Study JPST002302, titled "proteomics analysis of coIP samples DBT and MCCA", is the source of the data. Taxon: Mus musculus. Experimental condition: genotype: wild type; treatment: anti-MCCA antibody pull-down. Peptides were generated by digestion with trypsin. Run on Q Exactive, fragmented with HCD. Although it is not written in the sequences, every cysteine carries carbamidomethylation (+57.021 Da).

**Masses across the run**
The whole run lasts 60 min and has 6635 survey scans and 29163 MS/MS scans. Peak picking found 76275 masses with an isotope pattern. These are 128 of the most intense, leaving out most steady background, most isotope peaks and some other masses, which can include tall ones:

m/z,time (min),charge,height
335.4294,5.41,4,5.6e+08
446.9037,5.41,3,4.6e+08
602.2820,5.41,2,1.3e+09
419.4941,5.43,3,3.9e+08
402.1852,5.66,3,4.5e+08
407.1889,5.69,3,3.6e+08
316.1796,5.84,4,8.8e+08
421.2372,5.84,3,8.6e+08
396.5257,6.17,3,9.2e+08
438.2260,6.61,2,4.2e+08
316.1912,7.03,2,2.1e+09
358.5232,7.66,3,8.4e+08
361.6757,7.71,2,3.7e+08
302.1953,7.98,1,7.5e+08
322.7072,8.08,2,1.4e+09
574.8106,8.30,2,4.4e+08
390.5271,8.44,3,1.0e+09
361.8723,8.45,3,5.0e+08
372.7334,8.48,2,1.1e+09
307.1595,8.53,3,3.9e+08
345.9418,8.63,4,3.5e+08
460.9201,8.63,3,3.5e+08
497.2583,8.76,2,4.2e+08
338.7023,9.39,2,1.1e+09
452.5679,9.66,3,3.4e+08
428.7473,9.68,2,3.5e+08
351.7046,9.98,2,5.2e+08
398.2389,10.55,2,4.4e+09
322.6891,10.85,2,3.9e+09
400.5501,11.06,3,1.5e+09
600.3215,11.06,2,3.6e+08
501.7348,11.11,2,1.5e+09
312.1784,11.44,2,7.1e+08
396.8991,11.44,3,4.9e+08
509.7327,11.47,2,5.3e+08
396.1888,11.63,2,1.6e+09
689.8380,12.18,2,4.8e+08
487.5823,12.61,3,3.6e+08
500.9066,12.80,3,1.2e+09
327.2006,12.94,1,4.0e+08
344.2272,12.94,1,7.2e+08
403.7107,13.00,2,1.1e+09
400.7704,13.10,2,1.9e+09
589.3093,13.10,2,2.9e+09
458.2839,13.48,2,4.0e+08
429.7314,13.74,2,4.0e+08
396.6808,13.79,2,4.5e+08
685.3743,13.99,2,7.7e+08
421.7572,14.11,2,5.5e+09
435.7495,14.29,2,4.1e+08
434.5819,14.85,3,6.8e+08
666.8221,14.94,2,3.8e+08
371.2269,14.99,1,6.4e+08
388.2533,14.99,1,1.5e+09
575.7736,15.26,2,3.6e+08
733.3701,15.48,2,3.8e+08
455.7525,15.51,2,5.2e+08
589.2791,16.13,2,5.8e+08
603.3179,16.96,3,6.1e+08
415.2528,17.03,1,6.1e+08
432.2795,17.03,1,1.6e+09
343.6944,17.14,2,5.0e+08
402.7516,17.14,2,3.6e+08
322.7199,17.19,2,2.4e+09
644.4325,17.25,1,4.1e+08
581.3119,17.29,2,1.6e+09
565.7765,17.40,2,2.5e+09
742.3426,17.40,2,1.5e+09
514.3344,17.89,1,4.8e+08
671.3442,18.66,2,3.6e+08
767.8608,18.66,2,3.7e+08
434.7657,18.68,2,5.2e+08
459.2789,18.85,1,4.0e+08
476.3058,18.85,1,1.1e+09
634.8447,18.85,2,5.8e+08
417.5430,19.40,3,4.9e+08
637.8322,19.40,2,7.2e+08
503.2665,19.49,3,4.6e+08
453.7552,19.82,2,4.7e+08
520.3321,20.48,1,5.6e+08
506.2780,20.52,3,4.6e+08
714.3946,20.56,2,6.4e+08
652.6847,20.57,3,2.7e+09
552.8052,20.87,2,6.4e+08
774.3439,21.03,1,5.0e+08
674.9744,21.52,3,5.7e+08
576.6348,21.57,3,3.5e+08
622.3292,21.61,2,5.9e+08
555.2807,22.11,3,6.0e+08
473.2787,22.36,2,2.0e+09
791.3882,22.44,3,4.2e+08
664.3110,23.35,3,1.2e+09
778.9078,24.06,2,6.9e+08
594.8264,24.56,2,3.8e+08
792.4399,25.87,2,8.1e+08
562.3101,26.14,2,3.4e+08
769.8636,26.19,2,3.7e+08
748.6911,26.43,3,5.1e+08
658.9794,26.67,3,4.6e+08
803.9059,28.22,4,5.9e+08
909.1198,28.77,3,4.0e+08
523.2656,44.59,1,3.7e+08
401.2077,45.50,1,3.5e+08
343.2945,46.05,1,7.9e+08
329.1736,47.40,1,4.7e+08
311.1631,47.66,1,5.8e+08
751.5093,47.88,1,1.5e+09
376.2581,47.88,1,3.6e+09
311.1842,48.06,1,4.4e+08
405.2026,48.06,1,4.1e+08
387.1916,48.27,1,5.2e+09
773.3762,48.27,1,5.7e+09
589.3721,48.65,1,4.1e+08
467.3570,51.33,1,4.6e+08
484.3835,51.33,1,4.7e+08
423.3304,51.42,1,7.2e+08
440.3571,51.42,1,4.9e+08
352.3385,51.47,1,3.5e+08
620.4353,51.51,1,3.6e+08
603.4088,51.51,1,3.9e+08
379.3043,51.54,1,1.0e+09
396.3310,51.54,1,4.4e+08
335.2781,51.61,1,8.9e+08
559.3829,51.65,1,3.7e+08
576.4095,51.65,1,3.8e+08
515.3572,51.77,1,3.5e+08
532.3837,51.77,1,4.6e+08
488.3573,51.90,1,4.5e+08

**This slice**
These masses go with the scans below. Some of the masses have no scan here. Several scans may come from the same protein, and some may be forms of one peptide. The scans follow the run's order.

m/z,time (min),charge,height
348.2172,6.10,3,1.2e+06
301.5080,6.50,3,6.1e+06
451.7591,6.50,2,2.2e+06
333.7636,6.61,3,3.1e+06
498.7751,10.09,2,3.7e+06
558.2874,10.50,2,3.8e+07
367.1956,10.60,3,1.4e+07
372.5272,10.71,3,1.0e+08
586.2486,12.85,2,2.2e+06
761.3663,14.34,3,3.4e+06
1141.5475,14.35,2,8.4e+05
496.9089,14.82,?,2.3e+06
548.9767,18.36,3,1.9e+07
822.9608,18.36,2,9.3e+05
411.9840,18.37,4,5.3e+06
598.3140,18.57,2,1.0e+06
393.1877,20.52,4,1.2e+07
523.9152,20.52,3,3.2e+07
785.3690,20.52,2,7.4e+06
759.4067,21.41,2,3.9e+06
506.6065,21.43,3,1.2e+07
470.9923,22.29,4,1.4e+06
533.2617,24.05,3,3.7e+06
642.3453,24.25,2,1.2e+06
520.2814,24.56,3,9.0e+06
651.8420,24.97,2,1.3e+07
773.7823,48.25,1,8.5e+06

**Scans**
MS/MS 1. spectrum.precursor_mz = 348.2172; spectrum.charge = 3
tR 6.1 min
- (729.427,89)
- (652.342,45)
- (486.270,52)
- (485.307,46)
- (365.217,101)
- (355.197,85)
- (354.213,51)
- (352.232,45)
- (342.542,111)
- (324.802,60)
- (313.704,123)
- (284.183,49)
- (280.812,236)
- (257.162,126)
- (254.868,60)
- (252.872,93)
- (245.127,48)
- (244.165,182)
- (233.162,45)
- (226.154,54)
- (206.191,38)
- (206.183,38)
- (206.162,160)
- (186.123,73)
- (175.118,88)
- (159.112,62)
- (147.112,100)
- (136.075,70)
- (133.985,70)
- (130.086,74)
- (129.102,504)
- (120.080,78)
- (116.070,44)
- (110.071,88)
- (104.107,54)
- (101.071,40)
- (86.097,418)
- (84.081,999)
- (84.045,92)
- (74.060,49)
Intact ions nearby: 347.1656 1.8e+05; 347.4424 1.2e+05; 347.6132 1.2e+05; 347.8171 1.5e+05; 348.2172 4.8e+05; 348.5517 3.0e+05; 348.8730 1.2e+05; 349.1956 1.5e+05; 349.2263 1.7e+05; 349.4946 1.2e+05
ID: KGKPFIQPK
Confidence: 99%
From: Tropomodulin-4 (Tmod4, Q9JLH8)
Labelled peaks: 147.11 [y1], 74.06 [y1(2+)], 244.17 [y2], 485.31 [y4], 729.43 [y6], 365.22 [y6(2+)], 186.12 [b2], 129.10 [y1-H2O], 130.09 [y1-NH3], 226.15 [y2-H2O], 354.21 [y3-H2O], 355.20 [y3-NH3], 342.54 [precursor-NH3(3+)], 486.27 [internal PFIQ], 84.05 [imm Q-NH3], 84.08 [imm K-NH3], 86.10 [imm L/I], 101.07 [imm Q], 120.08 [imm F]

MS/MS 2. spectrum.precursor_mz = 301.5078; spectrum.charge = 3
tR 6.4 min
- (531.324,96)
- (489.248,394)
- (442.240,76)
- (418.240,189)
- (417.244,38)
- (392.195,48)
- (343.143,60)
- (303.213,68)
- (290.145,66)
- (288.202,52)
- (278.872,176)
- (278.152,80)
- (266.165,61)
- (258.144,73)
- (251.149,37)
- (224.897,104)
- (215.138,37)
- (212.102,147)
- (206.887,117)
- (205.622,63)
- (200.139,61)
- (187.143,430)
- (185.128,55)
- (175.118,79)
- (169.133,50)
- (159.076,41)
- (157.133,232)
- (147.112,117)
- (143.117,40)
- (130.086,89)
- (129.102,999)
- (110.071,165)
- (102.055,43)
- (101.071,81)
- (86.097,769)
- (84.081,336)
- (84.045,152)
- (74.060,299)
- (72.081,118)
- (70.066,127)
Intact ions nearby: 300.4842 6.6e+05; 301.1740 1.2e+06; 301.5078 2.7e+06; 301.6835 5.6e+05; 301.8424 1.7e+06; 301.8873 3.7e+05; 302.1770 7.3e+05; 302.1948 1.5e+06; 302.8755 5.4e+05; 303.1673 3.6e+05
ID: TLAKPNMK
Confidence: 99%
From: Trifunctional enzyme subunit beta, mitochondrial (Hadhb, Q99JY0)
Labelled peaks: 147.11 [y1], 74.06 [y1(2+)], 278.15 [y2], 392.20 [y3], 489.25 [y4], 215.14 [b2], 129.10 [y1-H2O], 130.09 [y1-NH3], 187.14 [a2], 343.14 [internal PNM], 70.07 [imm P], 84.08 [imm K-NH3], 86.10 [imm L/I]

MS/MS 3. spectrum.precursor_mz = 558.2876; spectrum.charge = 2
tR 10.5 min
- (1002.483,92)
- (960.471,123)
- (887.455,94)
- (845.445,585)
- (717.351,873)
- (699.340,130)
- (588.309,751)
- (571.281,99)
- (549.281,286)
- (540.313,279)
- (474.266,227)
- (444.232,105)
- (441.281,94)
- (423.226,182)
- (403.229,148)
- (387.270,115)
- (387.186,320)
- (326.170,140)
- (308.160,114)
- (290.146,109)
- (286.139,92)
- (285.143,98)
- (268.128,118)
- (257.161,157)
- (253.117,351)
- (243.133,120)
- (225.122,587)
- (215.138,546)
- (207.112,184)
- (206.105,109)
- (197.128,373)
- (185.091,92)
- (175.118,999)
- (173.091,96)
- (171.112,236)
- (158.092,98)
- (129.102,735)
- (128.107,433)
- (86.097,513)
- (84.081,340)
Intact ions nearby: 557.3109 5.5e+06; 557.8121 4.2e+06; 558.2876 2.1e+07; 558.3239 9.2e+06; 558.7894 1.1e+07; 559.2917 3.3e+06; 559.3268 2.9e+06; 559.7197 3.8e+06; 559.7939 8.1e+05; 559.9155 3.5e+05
ID: [Acetyl]-LDKENAIDR
Confidence: 45%
Also possible: [Acetyl]-LDKENALDR [45%]
Mass alone cannot separate the I and L versions.
From: Tropomyosin alpha-1 chain (Tpm1, P58771) (or a close relative)
Labelled peaks (best match): 175.12 [y1], 290.15 [y2], 403.23 [y3], 474.27 [y4], 588.31 [y5], 717.35 [y6], 845.45 [y7], 423.23 [y7(2+)], 960.47 [y8], 158.09 [y1-NH3], 571.28 [y5-NH3], 699.34 [y6-H2O], 253.12 [b2-H2O], 128.11 [a1], 243.13 [a2], 549.28 [precursor-H2O(2+)], 84.08 [imm K-NH3], 86.10 [imm L/I]

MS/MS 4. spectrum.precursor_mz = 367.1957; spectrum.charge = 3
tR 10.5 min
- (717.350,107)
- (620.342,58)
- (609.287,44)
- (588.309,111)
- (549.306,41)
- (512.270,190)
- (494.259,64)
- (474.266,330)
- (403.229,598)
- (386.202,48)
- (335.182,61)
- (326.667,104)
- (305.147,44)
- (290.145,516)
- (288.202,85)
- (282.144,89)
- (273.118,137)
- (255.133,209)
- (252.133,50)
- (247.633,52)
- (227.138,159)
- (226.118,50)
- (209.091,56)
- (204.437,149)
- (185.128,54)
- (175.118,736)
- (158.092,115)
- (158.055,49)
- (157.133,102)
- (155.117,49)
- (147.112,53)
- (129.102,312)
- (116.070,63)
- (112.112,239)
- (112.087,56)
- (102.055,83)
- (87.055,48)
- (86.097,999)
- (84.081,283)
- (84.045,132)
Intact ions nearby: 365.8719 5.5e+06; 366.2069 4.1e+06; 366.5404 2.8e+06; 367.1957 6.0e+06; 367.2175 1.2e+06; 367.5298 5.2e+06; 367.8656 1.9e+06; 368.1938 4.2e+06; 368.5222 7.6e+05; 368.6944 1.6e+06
ID: [Delta:H(2)C(2)]-LDKENAIDR
Confidence: 45%
Also possible: [Delta:H(2)C(2)]-LDKENALDR [45%]
Mass alone cannot separate the I and L versions.
From: Tropomyosin alpha-1 chain (Tpm1, P58771) (or a close relative)
Labelled peaks (best match): 175.12 [y1], 290.15 [y2], 403.23 [y3], 474.27 [y4], 588.31 [y5], 717.35 [y6], 255.13 [b2], 512.27 [b4], 158.09 [y1-NH3], 273.12 [y2-NH3], 386.20 [y3-NH3], 494.26 [b4-H2O], 247.63 [b4-H2O(2+)], 609.29 [b5-NH3], 305.15 [b5-NH3(2+)], 112.11 [a1], 227.14 [a2], 157.13 [internal AI-CO], 185.13 [internal AI], 84.05 [imm E-H2O], 84.08 [imm K-NH3], 86.10 [imm L/I], 87.06 [imm N], 102.06 [imm E], 112.09 [imm R-NH3]

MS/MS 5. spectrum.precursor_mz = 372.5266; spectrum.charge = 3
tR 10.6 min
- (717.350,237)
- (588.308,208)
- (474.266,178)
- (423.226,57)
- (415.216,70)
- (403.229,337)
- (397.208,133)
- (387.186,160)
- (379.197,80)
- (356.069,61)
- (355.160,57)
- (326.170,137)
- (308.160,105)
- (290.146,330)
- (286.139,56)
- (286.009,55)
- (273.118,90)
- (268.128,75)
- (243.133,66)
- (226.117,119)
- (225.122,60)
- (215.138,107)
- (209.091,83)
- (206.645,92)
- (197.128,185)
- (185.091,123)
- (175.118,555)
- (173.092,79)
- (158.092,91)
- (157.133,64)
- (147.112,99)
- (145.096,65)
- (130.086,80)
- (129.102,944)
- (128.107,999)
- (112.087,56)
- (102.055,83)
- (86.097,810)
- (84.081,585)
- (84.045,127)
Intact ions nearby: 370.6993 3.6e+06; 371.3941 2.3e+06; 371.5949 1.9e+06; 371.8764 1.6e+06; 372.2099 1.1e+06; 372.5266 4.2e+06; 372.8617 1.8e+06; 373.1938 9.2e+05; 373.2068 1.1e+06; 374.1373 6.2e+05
ID: [Acetyl]-LDKENAIDR
Confidence: 45%
Also possible: [Acetyl]-LDKENALDR [45%]
Mass alone cannot separate the I and L versions.
From: Tropomyosin alpha-1 chain (Tpm1, P58771) (or a close relative)
Labelled peaks (best match): 175.12 [y1], 290.15 [y2], 403.23 [y3], 474.27 [y4], 588.31 [y5], 717.35 [y6], 423.23 [y7(2+)], 158.09 [y1-NH3], 273.12 [y2-NH3], 128.11 [a1], 243.13 [a2], 84.05 [imm E-H2O], 84.08 [imm K-NH3], 86.10 [imm L/I], 102.06 [imm E], 112.09 [imm R-NH3]

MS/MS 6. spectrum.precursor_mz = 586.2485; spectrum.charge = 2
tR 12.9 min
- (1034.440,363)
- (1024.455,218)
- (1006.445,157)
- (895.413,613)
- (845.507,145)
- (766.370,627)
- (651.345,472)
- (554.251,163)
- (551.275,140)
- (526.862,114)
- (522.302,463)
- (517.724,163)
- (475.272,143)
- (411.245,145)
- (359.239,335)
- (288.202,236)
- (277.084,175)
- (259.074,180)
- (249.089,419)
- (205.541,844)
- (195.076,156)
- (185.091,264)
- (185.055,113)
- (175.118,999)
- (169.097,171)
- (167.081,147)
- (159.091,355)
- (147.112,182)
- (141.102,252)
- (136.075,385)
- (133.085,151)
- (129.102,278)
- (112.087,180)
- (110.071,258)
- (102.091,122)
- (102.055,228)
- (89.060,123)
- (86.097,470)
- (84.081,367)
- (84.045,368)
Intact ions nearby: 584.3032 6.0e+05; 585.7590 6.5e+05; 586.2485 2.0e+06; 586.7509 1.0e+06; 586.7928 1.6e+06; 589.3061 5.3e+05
ID: M[Oxidation]EQ[Deamidated]DEYALR
Confidence: 99%
From: Trifunctional enzyme subunit beta, mitochondrial (Hadhb, Q99JY0)
Labelled peaks: 175.12 [y1], 288.20 [y2], 359.24 [y3], 522.30 [y4], 651.35 [y5], 766.37 [y6], 895.41 [y7], 1024.46 [y8], 277.08 [b2], 1006.45 [y8-H2O], 259.07 [b2-H2O], 249.09 [a2], 554.25 [precursor-CH4SO(2+)], 84.05 [imm E-H2O], 86.10 [imm L/I], 102.06 [imm E], 112.09 [imm R-NH3], 136.08 [imm Y]

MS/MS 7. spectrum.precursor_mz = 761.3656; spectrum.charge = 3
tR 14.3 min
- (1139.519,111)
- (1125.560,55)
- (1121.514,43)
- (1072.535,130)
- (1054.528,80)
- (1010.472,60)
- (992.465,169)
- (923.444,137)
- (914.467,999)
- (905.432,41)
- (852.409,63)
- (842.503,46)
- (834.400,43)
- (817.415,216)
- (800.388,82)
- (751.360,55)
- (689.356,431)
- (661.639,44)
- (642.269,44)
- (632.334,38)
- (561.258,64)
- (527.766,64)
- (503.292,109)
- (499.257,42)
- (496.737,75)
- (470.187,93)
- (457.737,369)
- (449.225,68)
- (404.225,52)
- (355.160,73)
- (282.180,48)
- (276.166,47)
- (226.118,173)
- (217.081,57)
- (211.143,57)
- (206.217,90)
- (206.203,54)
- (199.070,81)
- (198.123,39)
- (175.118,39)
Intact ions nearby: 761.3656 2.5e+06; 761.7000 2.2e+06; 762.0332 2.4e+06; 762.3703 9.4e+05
ID: LPAPQEDTASEAGTPQGEVQTR
Confidence: 98%
From: RNA-binding protein Raly (Raly, Q64012)
Labelled peaks: 175.12 [y1], 276.17 [y2], 404.23 [y3], 503.29 [y4], 632.33 [y5], 689.36 [y6], 817.42 [y7], 914.47 [y8], 457.74 [y8(2+)], 1072.54 [y10], 211.14 [b2], 282.18 [b3], 751.36 [b7], 852.41 [b8], 923.44 [b9], 1010.47 [b10], 1139.52 [b11], 800.39 [y7-NH3], 449.23 [y8-NH3(2+)], 499.26 [y9-H2O(2+)], 1054.53 [y10-H2O], 527.77 [y10-H2O(2+)], 1125.56 [y11-H2O], 834.40 [b8-H2O], 905.43 [b9-H2O], 992.47 [b10-H2O], 1121.51 [b11-H2O], 198.12 [internal PQ-CO], 199.07 [internal DT-H2O], 217.08 [internal DT], 226.12 [internal PQ], 355.16 [internal PQE], 470.19 [internal PQED], 642.27 [internal PQEDTA]

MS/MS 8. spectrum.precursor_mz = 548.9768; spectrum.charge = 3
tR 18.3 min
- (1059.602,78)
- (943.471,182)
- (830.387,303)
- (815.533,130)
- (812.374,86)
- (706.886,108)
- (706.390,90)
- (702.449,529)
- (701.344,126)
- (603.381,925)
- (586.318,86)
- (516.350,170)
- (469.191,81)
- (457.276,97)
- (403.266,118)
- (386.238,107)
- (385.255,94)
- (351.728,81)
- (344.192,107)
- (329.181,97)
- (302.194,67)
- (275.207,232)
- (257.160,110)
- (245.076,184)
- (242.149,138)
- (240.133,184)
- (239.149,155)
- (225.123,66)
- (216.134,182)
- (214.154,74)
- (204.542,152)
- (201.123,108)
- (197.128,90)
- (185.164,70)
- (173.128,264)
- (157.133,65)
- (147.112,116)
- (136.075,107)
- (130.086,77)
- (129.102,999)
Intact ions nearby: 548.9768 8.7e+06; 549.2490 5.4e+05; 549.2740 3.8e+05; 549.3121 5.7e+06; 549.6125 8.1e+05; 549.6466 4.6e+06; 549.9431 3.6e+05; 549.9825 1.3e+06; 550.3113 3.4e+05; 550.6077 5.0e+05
ID: SKQLEDELVSLQKK
Confidence: 99%
From: Tropomyosin alpha-1 chain (Tpm1, P58771)
Labelled peaks: 147.11 [y1], 275.21 [y2], 403.27 [y3], 516.35 [y4], 603.38 [y5], 302.19 [y5(2+)], 702.45 [y6], 351.73 [y6(2+)], 815.53 [y7], 1059.60 [y9], 216.13 [b2], 344.19 [b3], 457.28 [b4], 586.32 [b5], 701.34 [b6], 830.39 [b7], 943.47 [b8], 129.10 [y1-H2O], 130.09 [y1-NH3], 385.26 [y3-H2O], 386.24 [y3-NH3], 706.39 [y12-H2O(2+)], 706.89 [y12-NH3(2+)], 812.37 [b7-H2O], 173.13 [internal SL-CO], 201.12 [internal SL], 214.15 [internal QL-CO], 242.15 [internal QL], 245.08 [internal ED], 257.16 [internal KQ], 329.18 [internal SLQ]

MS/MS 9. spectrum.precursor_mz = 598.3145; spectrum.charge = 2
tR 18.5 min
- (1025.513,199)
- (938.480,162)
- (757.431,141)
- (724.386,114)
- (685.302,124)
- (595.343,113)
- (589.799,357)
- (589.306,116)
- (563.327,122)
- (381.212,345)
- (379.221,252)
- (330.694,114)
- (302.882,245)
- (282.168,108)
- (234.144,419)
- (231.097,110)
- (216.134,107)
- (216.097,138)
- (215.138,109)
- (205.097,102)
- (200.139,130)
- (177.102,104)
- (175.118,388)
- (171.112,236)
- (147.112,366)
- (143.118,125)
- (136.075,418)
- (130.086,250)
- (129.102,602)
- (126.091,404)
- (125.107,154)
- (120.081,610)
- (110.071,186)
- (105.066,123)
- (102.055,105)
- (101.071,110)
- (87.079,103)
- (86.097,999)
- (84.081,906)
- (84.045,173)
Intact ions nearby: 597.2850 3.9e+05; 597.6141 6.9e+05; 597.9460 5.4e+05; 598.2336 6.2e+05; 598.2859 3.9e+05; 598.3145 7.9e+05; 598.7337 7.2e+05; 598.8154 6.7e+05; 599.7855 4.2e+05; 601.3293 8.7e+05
ID: [Acetyl]-KSDVETIFSK
Confidence: 90%
From: RNA-binding protein Raly (Raly, Q64012)
Labelled peaks: 147.11 [y1], 234.14 [y2], 381.21 [y3], 595.34 [y5], 724.39 [y6], 938.48 [y8], 1025.51 [y9], 171.11 [b1], 129.10 [y1-H2O], 130.09 [y1-NH3], 216.13 [y2-H2O], 685.30 [b6-NH3], 143.12 [a1], 589.31 [precursor-H2O(2+)], 589.80 [precursor-NH3(2+)], 215.14 [internal TI], 231.10 [internal ET], 84.05 [imm E-H2O], 84.08 [imm K-NH3], 86.10 [imm L/I], 102.06 [imm E], 120.08 [imm F]

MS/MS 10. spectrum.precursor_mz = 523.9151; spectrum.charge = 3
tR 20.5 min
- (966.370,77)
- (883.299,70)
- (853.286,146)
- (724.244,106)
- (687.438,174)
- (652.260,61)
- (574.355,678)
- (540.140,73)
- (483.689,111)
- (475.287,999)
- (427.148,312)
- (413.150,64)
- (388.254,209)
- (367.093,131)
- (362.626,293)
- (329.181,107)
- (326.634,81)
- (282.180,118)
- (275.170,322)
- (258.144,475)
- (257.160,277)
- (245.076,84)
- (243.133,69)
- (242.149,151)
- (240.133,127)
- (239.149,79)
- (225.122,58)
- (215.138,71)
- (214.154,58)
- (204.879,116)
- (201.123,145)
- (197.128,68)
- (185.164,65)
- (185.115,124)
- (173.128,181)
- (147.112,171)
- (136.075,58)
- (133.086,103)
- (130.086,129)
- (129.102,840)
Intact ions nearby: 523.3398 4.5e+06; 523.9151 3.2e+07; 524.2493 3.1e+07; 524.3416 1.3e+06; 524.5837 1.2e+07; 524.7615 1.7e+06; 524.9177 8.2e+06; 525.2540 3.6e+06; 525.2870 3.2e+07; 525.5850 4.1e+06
ID: SKQLEDELVSLQK and an iron(III) ion in place of three protons (+52.911 Da), position not fixed by the fragments
Confidence: 90%
From: Tropomyosin alpha-1 chain (Tpm1, P58771)
Labelled peaks: 147.11 [y1], 275.17 [y2], 388.25 [y3], 475.29 [y4], 574.36 [y5], 687.44 [y6], 883.30 [b7], 129.10 [y1-H2O], 130.09 [y1-NH3], 257.16 [y2-H2O], 258.14 [y2-NH3], 173.13 [internal SL-CO], 201.12 [internal SL], 214.15 [internal QL-CO], 215.14 [internal EL-CO], 225.12 [internal EL-H2O], 242.15 [internal QL], 243.13 [internal EL], 245.08 [internal DE], 329.18 [internal SLQ]

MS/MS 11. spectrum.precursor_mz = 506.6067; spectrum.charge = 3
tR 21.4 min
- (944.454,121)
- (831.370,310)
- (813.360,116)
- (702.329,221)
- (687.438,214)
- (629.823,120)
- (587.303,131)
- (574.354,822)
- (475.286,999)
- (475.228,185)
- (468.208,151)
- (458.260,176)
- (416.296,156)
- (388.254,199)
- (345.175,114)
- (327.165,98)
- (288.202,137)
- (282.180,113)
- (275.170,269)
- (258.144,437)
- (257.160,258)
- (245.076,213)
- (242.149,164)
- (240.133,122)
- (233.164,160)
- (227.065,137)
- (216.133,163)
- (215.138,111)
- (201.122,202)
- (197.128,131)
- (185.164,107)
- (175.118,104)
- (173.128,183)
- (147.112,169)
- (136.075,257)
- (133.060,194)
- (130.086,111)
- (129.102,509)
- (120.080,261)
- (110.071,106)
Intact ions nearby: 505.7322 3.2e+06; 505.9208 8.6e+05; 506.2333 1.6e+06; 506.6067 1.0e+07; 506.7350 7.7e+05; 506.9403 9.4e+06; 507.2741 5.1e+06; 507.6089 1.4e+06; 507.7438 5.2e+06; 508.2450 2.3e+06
Compared with scan 10, the neutral mass is about 51.93 Da lighter. The peaks in common include scan 10's y1, y2, y3, y4, y5 and y6. Shifted by that mass: scan 10's b7 to 831.37.
ID: SKQ[Deamidated]LEDELVSLQK
Confidence: 99%
From: Tropomyosin alpha-1 chain (Tpm1, P58771)
Labelled peaks: 147.11 [y1], 275.17 [y2], 388.25 [y3], 475.29 [y4], 574.35 [y5], 687.44 [y6], 216.13 [b2], 345.18 [b3], 458.26 [b4], 587.30 [b5], 702.33 [b6], 831.37 [b7], 944.45 [b8], 129.10 [y1-H2O], 130.09 [y1-NH3], 257.16 [y2-H2O], 258.14 [y2-NH3], 327.17 [b3-H2O], 813.36 [b7-H2O], 173.13 [internal SL-CO], 201.12 [internal SL], 227.07 [internal ED-H2O], 242.15 [internal LQ], 245.08 [internal ED]

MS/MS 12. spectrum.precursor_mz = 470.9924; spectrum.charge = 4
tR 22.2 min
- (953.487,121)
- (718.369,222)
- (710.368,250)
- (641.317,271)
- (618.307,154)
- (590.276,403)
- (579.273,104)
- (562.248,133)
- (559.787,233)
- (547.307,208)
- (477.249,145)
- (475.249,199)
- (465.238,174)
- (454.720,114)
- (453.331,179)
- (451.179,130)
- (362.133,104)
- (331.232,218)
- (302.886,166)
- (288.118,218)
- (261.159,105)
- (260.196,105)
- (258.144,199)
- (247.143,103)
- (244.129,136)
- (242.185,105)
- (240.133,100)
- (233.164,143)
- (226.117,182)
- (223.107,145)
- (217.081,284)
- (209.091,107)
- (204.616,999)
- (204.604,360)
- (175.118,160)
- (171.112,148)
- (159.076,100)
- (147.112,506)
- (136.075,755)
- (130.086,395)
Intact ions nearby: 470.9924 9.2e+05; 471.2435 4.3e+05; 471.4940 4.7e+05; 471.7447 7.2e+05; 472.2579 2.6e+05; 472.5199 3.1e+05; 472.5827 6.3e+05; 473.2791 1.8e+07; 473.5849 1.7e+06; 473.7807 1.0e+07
ID: [Acetyl]-LKGTEDELDKYSEALK
Confidence: 35%
From: Tropomyosin alpha-1 chain (Tpm1, P58771) (or a close relative), if the peptide is right
Labelled peaks: 147.11 [y1], 260.20 [y2], 331.23 [y3], 547.31 [y5], 710.37 [y6], 953.49 [y8], 477.25 [y8(2+)], 171.11 [b3(2+)], 130.09 [y1-NH3], 242.19 [y2-H2O], 288.12 [internal GTE], 451.18 [internal YSEA], 136.08 [imm Y]

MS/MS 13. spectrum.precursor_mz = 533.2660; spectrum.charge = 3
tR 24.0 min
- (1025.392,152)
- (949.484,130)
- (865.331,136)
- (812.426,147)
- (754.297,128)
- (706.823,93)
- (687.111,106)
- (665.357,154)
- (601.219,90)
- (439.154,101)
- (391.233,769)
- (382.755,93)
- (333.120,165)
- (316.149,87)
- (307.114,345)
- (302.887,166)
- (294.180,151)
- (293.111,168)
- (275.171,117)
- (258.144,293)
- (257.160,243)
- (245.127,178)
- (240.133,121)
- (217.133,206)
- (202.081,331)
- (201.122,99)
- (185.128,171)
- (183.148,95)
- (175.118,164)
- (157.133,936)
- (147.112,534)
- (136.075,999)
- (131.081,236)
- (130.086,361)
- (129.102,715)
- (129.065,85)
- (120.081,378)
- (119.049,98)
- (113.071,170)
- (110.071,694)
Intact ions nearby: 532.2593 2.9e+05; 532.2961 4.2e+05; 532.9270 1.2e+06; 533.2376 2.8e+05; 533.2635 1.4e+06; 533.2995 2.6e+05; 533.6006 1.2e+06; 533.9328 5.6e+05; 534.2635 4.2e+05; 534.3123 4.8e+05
ID: [Acetyl]-AQDEGHLSDIVPFK
Confidence: 40%
From: Trifunctional enzyme subunit beta, mitochondrial (Hadhb, Q99JY0), if the peptide is right
Labelled peaks: 147.11 [y1], 294.18 [y2], 391.23 [y3], 129.10 [y1-H2O], 130.09 [y1-NH3], 316.15 [internal LSD], 439.15 [internal DEGH], 110.07 [imm H], 120.08 [imm F]

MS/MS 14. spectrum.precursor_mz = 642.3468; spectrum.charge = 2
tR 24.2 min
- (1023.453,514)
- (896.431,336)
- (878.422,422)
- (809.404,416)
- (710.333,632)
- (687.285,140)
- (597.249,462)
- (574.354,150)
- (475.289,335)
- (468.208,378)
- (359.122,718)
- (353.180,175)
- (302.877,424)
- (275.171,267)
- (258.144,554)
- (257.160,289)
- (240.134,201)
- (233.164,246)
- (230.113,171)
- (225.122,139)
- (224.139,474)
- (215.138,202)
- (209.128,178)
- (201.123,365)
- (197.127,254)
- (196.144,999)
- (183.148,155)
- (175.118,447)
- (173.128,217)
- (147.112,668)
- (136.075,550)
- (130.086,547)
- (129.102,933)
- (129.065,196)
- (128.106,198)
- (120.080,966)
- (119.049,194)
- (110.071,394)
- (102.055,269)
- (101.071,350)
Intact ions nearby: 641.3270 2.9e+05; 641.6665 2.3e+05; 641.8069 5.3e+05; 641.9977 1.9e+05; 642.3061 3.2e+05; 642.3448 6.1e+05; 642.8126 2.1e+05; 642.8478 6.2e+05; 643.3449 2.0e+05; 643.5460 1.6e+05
ID: QLEDE[Dehydrated]LVSLQK
Confidence: 40%
Also possible: QLE[Dehydrated]DELVSLQK [30%]; QLED[Dehydrated]ELVSLQK [20%]
The doubt is over which residue is modified.
From: Tropomyosin alpha-1 chain (Tpm1, P58771)
Labelled peaks (best match): 147.11 [y1], 275.17 [y2], 475.29 [y4], 574.35 [y5], 597.25 [b5], 710.33 [b6], 809.40 [b7], 896.43 [b8], 129.10 [y1-H2O], 130.09 [y1-NH3], 257.16 [y2-H2O], 258.14 [y2-NH3], 224.14 [b2-H2O], 225.12 [b2-NH3], 353.18 [b3-H2O], 468.21 [b4-H2O], 878.42 [b8-H2O], 101.07 [a1], 173.13 [internal SL-CO], 201.12 [internal SL], 102.06 [imm E]

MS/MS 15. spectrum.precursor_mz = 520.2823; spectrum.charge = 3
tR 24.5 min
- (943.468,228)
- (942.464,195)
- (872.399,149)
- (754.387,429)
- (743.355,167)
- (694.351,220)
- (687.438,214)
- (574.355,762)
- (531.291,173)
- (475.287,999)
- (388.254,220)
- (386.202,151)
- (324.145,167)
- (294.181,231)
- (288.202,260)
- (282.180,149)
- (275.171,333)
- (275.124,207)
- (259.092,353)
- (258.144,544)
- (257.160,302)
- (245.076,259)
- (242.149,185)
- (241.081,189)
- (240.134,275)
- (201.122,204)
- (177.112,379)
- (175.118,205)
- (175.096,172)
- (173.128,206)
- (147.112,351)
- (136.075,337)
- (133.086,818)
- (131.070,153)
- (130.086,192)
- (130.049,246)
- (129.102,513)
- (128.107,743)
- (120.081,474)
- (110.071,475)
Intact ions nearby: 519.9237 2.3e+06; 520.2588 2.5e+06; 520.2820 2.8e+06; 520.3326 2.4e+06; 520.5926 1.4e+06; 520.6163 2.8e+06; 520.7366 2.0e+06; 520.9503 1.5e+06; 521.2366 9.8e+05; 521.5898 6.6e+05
Compared with scan 10, the neutral mass is about 10.90 Da lighter. Recurring here: that scan's y1, y2, y3, y4, y5 and y6. Shifted by that mass: scan 10's b7 to 872.40.
ID: [Acetyl]-SKQLEDELVSLQK
Confidence: 80%
Also possible: SK[Acetyl]QLEDELVSLQK [5%]
The doubt is over which residue is modified.
From: Tropomyosin alpha-1 chain (Tpm1, P58771)
Labelled peaks (best match): 147.11 [y1], 275.17 [y2], 388.25 [y3], 475.29 [y4], 574.36 [y5], 687.44 [y6], 130.05 [b1], 258.14 [b2], 386.20 [b3], 743.36 [b6], 872.40 [b7], 129.10 [y1-H2O], 130.09 [y1-NH3], 257.16 [y2-H2O], 240.13 [b2-H2O]

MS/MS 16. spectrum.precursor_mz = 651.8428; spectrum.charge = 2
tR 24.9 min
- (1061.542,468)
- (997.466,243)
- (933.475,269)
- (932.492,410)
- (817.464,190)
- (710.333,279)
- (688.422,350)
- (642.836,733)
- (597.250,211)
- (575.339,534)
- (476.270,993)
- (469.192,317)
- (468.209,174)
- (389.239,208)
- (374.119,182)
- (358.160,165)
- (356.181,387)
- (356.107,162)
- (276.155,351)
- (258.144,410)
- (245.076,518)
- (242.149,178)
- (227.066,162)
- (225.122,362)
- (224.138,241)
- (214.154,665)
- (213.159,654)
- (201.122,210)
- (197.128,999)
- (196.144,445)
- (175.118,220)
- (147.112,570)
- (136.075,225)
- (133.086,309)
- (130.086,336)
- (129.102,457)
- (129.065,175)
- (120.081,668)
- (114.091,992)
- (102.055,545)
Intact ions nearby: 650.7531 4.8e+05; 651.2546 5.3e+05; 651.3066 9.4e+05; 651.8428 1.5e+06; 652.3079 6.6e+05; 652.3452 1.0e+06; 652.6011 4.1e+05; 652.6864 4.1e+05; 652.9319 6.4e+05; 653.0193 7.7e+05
ID: QLEDELVSLQ[Deamidated]K
Confidence: 99%
From: Tropomyosin alpha-1 chain (Tpm1, P58771)
Labelled peaks: 147.11 [y1], 276.16 [y2], 389.24 [y3], 476.27 [y4], 575.34 [y5], 688.42 [y6], 817.46 [y7], 932.49 [y8], 1061.54 [y9], 242.15 [b2], 129.10 [y1-H2O], 130.09 [y1-NH3], 258.14 [y2-H2O], 224.14 [b2-H2O], 225.12 [b2-NH3], 468.21 [b4-H2O], 469.19 [b4-NH3], 597.25 [b5-H2O], 710.33 [b6-H2O], 214.15 [a2], 642.84 [precursor-H2O(2+)], 201.12 [internal SL], 213.16 [internal LV], 227.07 [internal ED-H2O], 245.08 [internal ED], 356.11 [internal EDE-H2O], 358.16 [internal LED], 374.12 [internal EDE], 102.06 [imm E]

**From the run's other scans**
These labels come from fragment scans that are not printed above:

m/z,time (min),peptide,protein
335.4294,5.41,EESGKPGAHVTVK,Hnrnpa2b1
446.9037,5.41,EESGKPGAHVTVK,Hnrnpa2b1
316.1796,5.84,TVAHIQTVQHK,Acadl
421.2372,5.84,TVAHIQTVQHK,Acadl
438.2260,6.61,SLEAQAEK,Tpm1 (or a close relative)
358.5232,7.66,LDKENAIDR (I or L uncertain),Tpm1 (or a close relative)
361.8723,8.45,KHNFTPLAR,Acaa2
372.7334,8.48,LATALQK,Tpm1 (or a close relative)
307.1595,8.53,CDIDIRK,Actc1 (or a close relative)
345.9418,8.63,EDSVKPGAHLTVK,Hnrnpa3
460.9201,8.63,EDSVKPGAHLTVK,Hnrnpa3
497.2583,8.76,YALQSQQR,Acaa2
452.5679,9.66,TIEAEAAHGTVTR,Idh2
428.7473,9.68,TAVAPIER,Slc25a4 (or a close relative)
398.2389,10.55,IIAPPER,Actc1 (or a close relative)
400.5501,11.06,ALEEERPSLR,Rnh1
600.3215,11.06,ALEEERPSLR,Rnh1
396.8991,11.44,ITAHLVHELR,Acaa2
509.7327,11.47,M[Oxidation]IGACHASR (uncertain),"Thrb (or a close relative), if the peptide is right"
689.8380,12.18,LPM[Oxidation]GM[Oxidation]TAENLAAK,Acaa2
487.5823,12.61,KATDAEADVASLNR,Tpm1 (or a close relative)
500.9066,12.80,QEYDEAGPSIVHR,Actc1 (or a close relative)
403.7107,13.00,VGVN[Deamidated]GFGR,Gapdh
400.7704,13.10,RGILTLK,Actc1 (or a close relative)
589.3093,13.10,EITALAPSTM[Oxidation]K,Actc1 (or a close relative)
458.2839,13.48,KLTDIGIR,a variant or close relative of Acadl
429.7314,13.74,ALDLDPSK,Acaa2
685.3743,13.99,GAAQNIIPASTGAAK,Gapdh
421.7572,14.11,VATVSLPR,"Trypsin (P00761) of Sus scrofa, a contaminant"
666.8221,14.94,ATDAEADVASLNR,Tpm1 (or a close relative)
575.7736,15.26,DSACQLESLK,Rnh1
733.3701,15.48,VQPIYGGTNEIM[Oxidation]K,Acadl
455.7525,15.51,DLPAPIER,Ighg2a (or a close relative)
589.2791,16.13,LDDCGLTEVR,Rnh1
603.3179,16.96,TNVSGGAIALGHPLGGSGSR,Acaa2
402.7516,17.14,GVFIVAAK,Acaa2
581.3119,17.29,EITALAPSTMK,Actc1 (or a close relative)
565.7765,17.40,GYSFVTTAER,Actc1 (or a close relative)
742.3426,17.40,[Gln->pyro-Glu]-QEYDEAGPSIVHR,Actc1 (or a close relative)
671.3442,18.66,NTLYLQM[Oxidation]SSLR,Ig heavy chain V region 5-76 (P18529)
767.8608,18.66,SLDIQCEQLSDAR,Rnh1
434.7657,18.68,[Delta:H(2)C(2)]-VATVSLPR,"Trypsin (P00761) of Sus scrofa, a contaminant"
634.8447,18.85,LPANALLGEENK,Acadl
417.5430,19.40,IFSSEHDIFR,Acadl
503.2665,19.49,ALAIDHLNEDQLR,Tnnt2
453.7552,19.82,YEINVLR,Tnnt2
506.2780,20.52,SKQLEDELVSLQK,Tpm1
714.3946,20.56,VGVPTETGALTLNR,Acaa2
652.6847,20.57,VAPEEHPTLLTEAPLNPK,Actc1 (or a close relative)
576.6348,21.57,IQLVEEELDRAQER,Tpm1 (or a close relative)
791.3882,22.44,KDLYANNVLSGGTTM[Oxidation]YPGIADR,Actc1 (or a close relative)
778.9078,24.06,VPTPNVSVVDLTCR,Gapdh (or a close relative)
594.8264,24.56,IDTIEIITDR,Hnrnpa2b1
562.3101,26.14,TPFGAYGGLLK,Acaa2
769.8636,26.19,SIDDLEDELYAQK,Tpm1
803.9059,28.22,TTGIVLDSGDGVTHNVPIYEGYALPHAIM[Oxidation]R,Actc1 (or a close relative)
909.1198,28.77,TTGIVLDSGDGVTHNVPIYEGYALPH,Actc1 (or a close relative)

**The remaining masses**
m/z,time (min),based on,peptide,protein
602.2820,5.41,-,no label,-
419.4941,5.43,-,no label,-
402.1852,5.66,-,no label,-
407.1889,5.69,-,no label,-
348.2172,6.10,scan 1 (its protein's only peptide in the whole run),KGKPFIQPK,Tmod4 (rests on one peptide)
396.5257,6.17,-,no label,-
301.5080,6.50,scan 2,TLAKPNMK,Hadhb
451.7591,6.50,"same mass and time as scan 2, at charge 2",TLAKPNMK,Hadhb
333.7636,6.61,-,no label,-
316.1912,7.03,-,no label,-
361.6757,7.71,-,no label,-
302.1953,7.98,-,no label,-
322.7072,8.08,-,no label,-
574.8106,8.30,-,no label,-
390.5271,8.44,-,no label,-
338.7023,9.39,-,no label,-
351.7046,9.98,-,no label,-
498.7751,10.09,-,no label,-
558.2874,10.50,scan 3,[Acetyl]-LDKENAIDR (I or L uncertain),Tpm1 (or a close relative)
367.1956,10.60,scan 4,[Delta:H(2)C(2)]-LDKENAIDR (I or L uncertain),Tpm1 (or a close relative)
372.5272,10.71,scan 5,[Acetyl]-LDKENAIDR (I or L uncertain),Tpm1 (or a close relative)
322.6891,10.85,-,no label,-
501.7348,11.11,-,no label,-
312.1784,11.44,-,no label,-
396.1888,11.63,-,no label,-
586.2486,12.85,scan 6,M[Oxidation]EQ[Deamidated]DEYALR,Hadhb
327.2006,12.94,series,"likely a PEG-type polymer or detergent, in a series 44.026 Da apart in neutral mass",-
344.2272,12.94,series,"likely a PEG-type polymer or detergent, in a series 44.026 Da apart in neutral mass",-
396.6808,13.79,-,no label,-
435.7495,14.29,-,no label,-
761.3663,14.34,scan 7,LPAPQEDTASEAGTPQGEVQTR,Raly
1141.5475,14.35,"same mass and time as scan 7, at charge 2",LPAPQEDTASEAGTPQGEVQTR,Raly
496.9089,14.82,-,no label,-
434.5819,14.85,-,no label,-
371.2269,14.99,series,"likely a PEG-type polymer or detergent, in a series 44.026 Da apart in neutral mass",-
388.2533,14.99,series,"likely a PEG-type polymer or detergent, in a series 44.026 Da apart in neutral mass",-
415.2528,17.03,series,"likely a PEG-type polymer or detergent, in a series 44.026 Da apart in neutral mass",-
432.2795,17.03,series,"likely a PEG-type polymer or detergent, in a series 44.026 Da apart in neutral mass",-
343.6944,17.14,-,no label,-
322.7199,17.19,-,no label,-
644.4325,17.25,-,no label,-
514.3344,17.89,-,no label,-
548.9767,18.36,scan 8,SKQLEDELVSLQKK,Tpm1
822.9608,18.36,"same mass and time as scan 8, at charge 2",SKQLEDELVSLQKK,Tpm1
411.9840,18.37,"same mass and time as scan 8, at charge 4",SKQLEDELVSLQKK,Tpm1
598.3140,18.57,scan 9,[Acetyl]-KSDVETIFSK,Raly
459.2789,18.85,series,"likely a PEG-type polymer or detergent, in a series 44.026 Da apart in neutral mass",-
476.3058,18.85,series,"likely a PEG-type polymer or detergent, in a series 44.026 Da apart in neutral mass",-
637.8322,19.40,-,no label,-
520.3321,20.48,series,"likely a PEG-type polymer or detergent, in a series 44.026 Da apart in neutral mass",-
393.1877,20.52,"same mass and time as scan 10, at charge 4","SKQLEDELVSLQK plus an iron(III) ion in place of three protons (+52.911 Da), site not determined",Tpm1
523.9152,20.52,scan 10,"SKQLEDELVSLQK plus an iron(III) ion in place of three protons (+52.911 Da), site not determined",Tpm1
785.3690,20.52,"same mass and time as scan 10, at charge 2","SKQLEDELVSLQK plus an iron(III) ion in place of three protons (+52.911 Da), site not determined",Tpm1
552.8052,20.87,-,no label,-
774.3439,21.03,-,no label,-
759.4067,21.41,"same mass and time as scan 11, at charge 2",SKQ[Deamidated]LEDELVSLQK,Tpm1
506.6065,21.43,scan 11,SKQ[Deamidated]LEDELVSLQK,Tpm1
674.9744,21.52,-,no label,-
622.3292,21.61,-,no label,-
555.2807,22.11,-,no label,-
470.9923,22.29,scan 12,[Acetyl]-LKGTEDELDKYSEALK (only a guess),"Tpm1 (or a close relative), if the peptide is right"
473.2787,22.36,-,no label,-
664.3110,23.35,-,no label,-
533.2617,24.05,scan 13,[Acetyl]-AQDEGHLSDIVPFK (only a guess),"Hadhb, if the peptide is right"
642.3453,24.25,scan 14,QLEDE[Dehydrated]LVSLQK (site uncertain),Tpm1
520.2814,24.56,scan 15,[Acetyl]-SKQLEDELVSLQK (site uncertain),Tpm1
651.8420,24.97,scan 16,QLEDELVSLQ[Deamidated]K,Tpm1
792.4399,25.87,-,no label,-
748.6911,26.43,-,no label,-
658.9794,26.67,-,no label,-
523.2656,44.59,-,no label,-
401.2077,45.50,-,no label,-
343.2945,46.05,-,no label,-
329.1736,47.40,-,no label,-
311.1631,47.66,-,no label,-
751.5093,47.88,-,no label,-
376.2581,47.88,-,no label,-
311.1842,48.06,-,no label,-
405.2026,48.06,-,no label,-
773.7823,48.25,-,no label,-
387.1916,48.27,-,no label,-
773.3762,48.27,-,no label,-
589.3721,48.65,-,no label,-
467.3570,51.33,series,"likely a PEG-type polymer or detergent, in a series 44.026 Da apart in neutral mass",-
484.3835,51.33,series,"likely a PEG-type polymer or detergent, in a series 44.026 Da apart in neutral mass",-
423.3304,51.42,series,"likely a PEG-type polymer or detergent, in a series 44.026 Da apart in neutral mass",-
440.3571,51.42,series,"likely a PEG-type polymer or detergent, in a series 44.026 Da apart in neutral mass",-
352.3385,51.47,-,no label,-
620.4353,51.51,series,"likely a PEG-type polymer or detergent, in a series 44.026 Da apart in neutral mass",-
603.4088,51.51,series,"likely a PEG-type polymer or detergent, in a series 44.026 Da apart in neutral mass",-
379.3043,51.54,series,"likely a PEG-type polymer or detergent, in a series 44.026 Da apart in neutral mass",-
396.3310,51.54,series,"likely a PEG-type polymer or detergent, in a series 44.026 Da apart in neutral mass",-
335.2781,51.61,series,"likely a PEG-type polymer or detergent, in a series 44.026 Da apart in neutral mass",-
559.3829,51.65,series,"likely a PEG-type polymer or detergent, in a series 44.026 Da apart in neutral mass",-
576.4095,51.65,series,"likely a PEG-type polymer or detergent, in a series 44.026 Da apart in neutral mass",-
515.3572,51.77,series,"likely a PEG-type polymer or detergent, in a series 44.026 Da apart in neutral mass",-
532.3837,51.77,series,"likely a PEG-type polymer or detergent, in a series 44.026 Da apart in neutral mass",-
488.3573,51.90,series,"likely a PEG-type polymer or detergent, in a series 44.026 Da apart in neutral mass",-

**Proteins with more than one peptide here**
- Scans 2 and 6: 2 peptides of Trifunctional enzyme subunit beta, mitochondrial (Hadhb, Q99JY0). These scans cover residues 46-53 and 240-248 of its 475 residues. Scan 13 may belong here too.
- Scans 3, 4, 5, 8, 10, 11, 14, 15 and 16: 4 peptides of Tropomyosin alpha-1 chain (Tpm1, P58771). These scans cover residues 13-21 and 36-49 of its 284 residues. 1 of the peptides could also come from a close relative. Scan 12 may belong here too.
- Scans 7 and 9: 2 peptides of RNA-binding protein Raly (Raly, Q64012). These scans cover residues 35-44 and 261-282 of its 312 residues.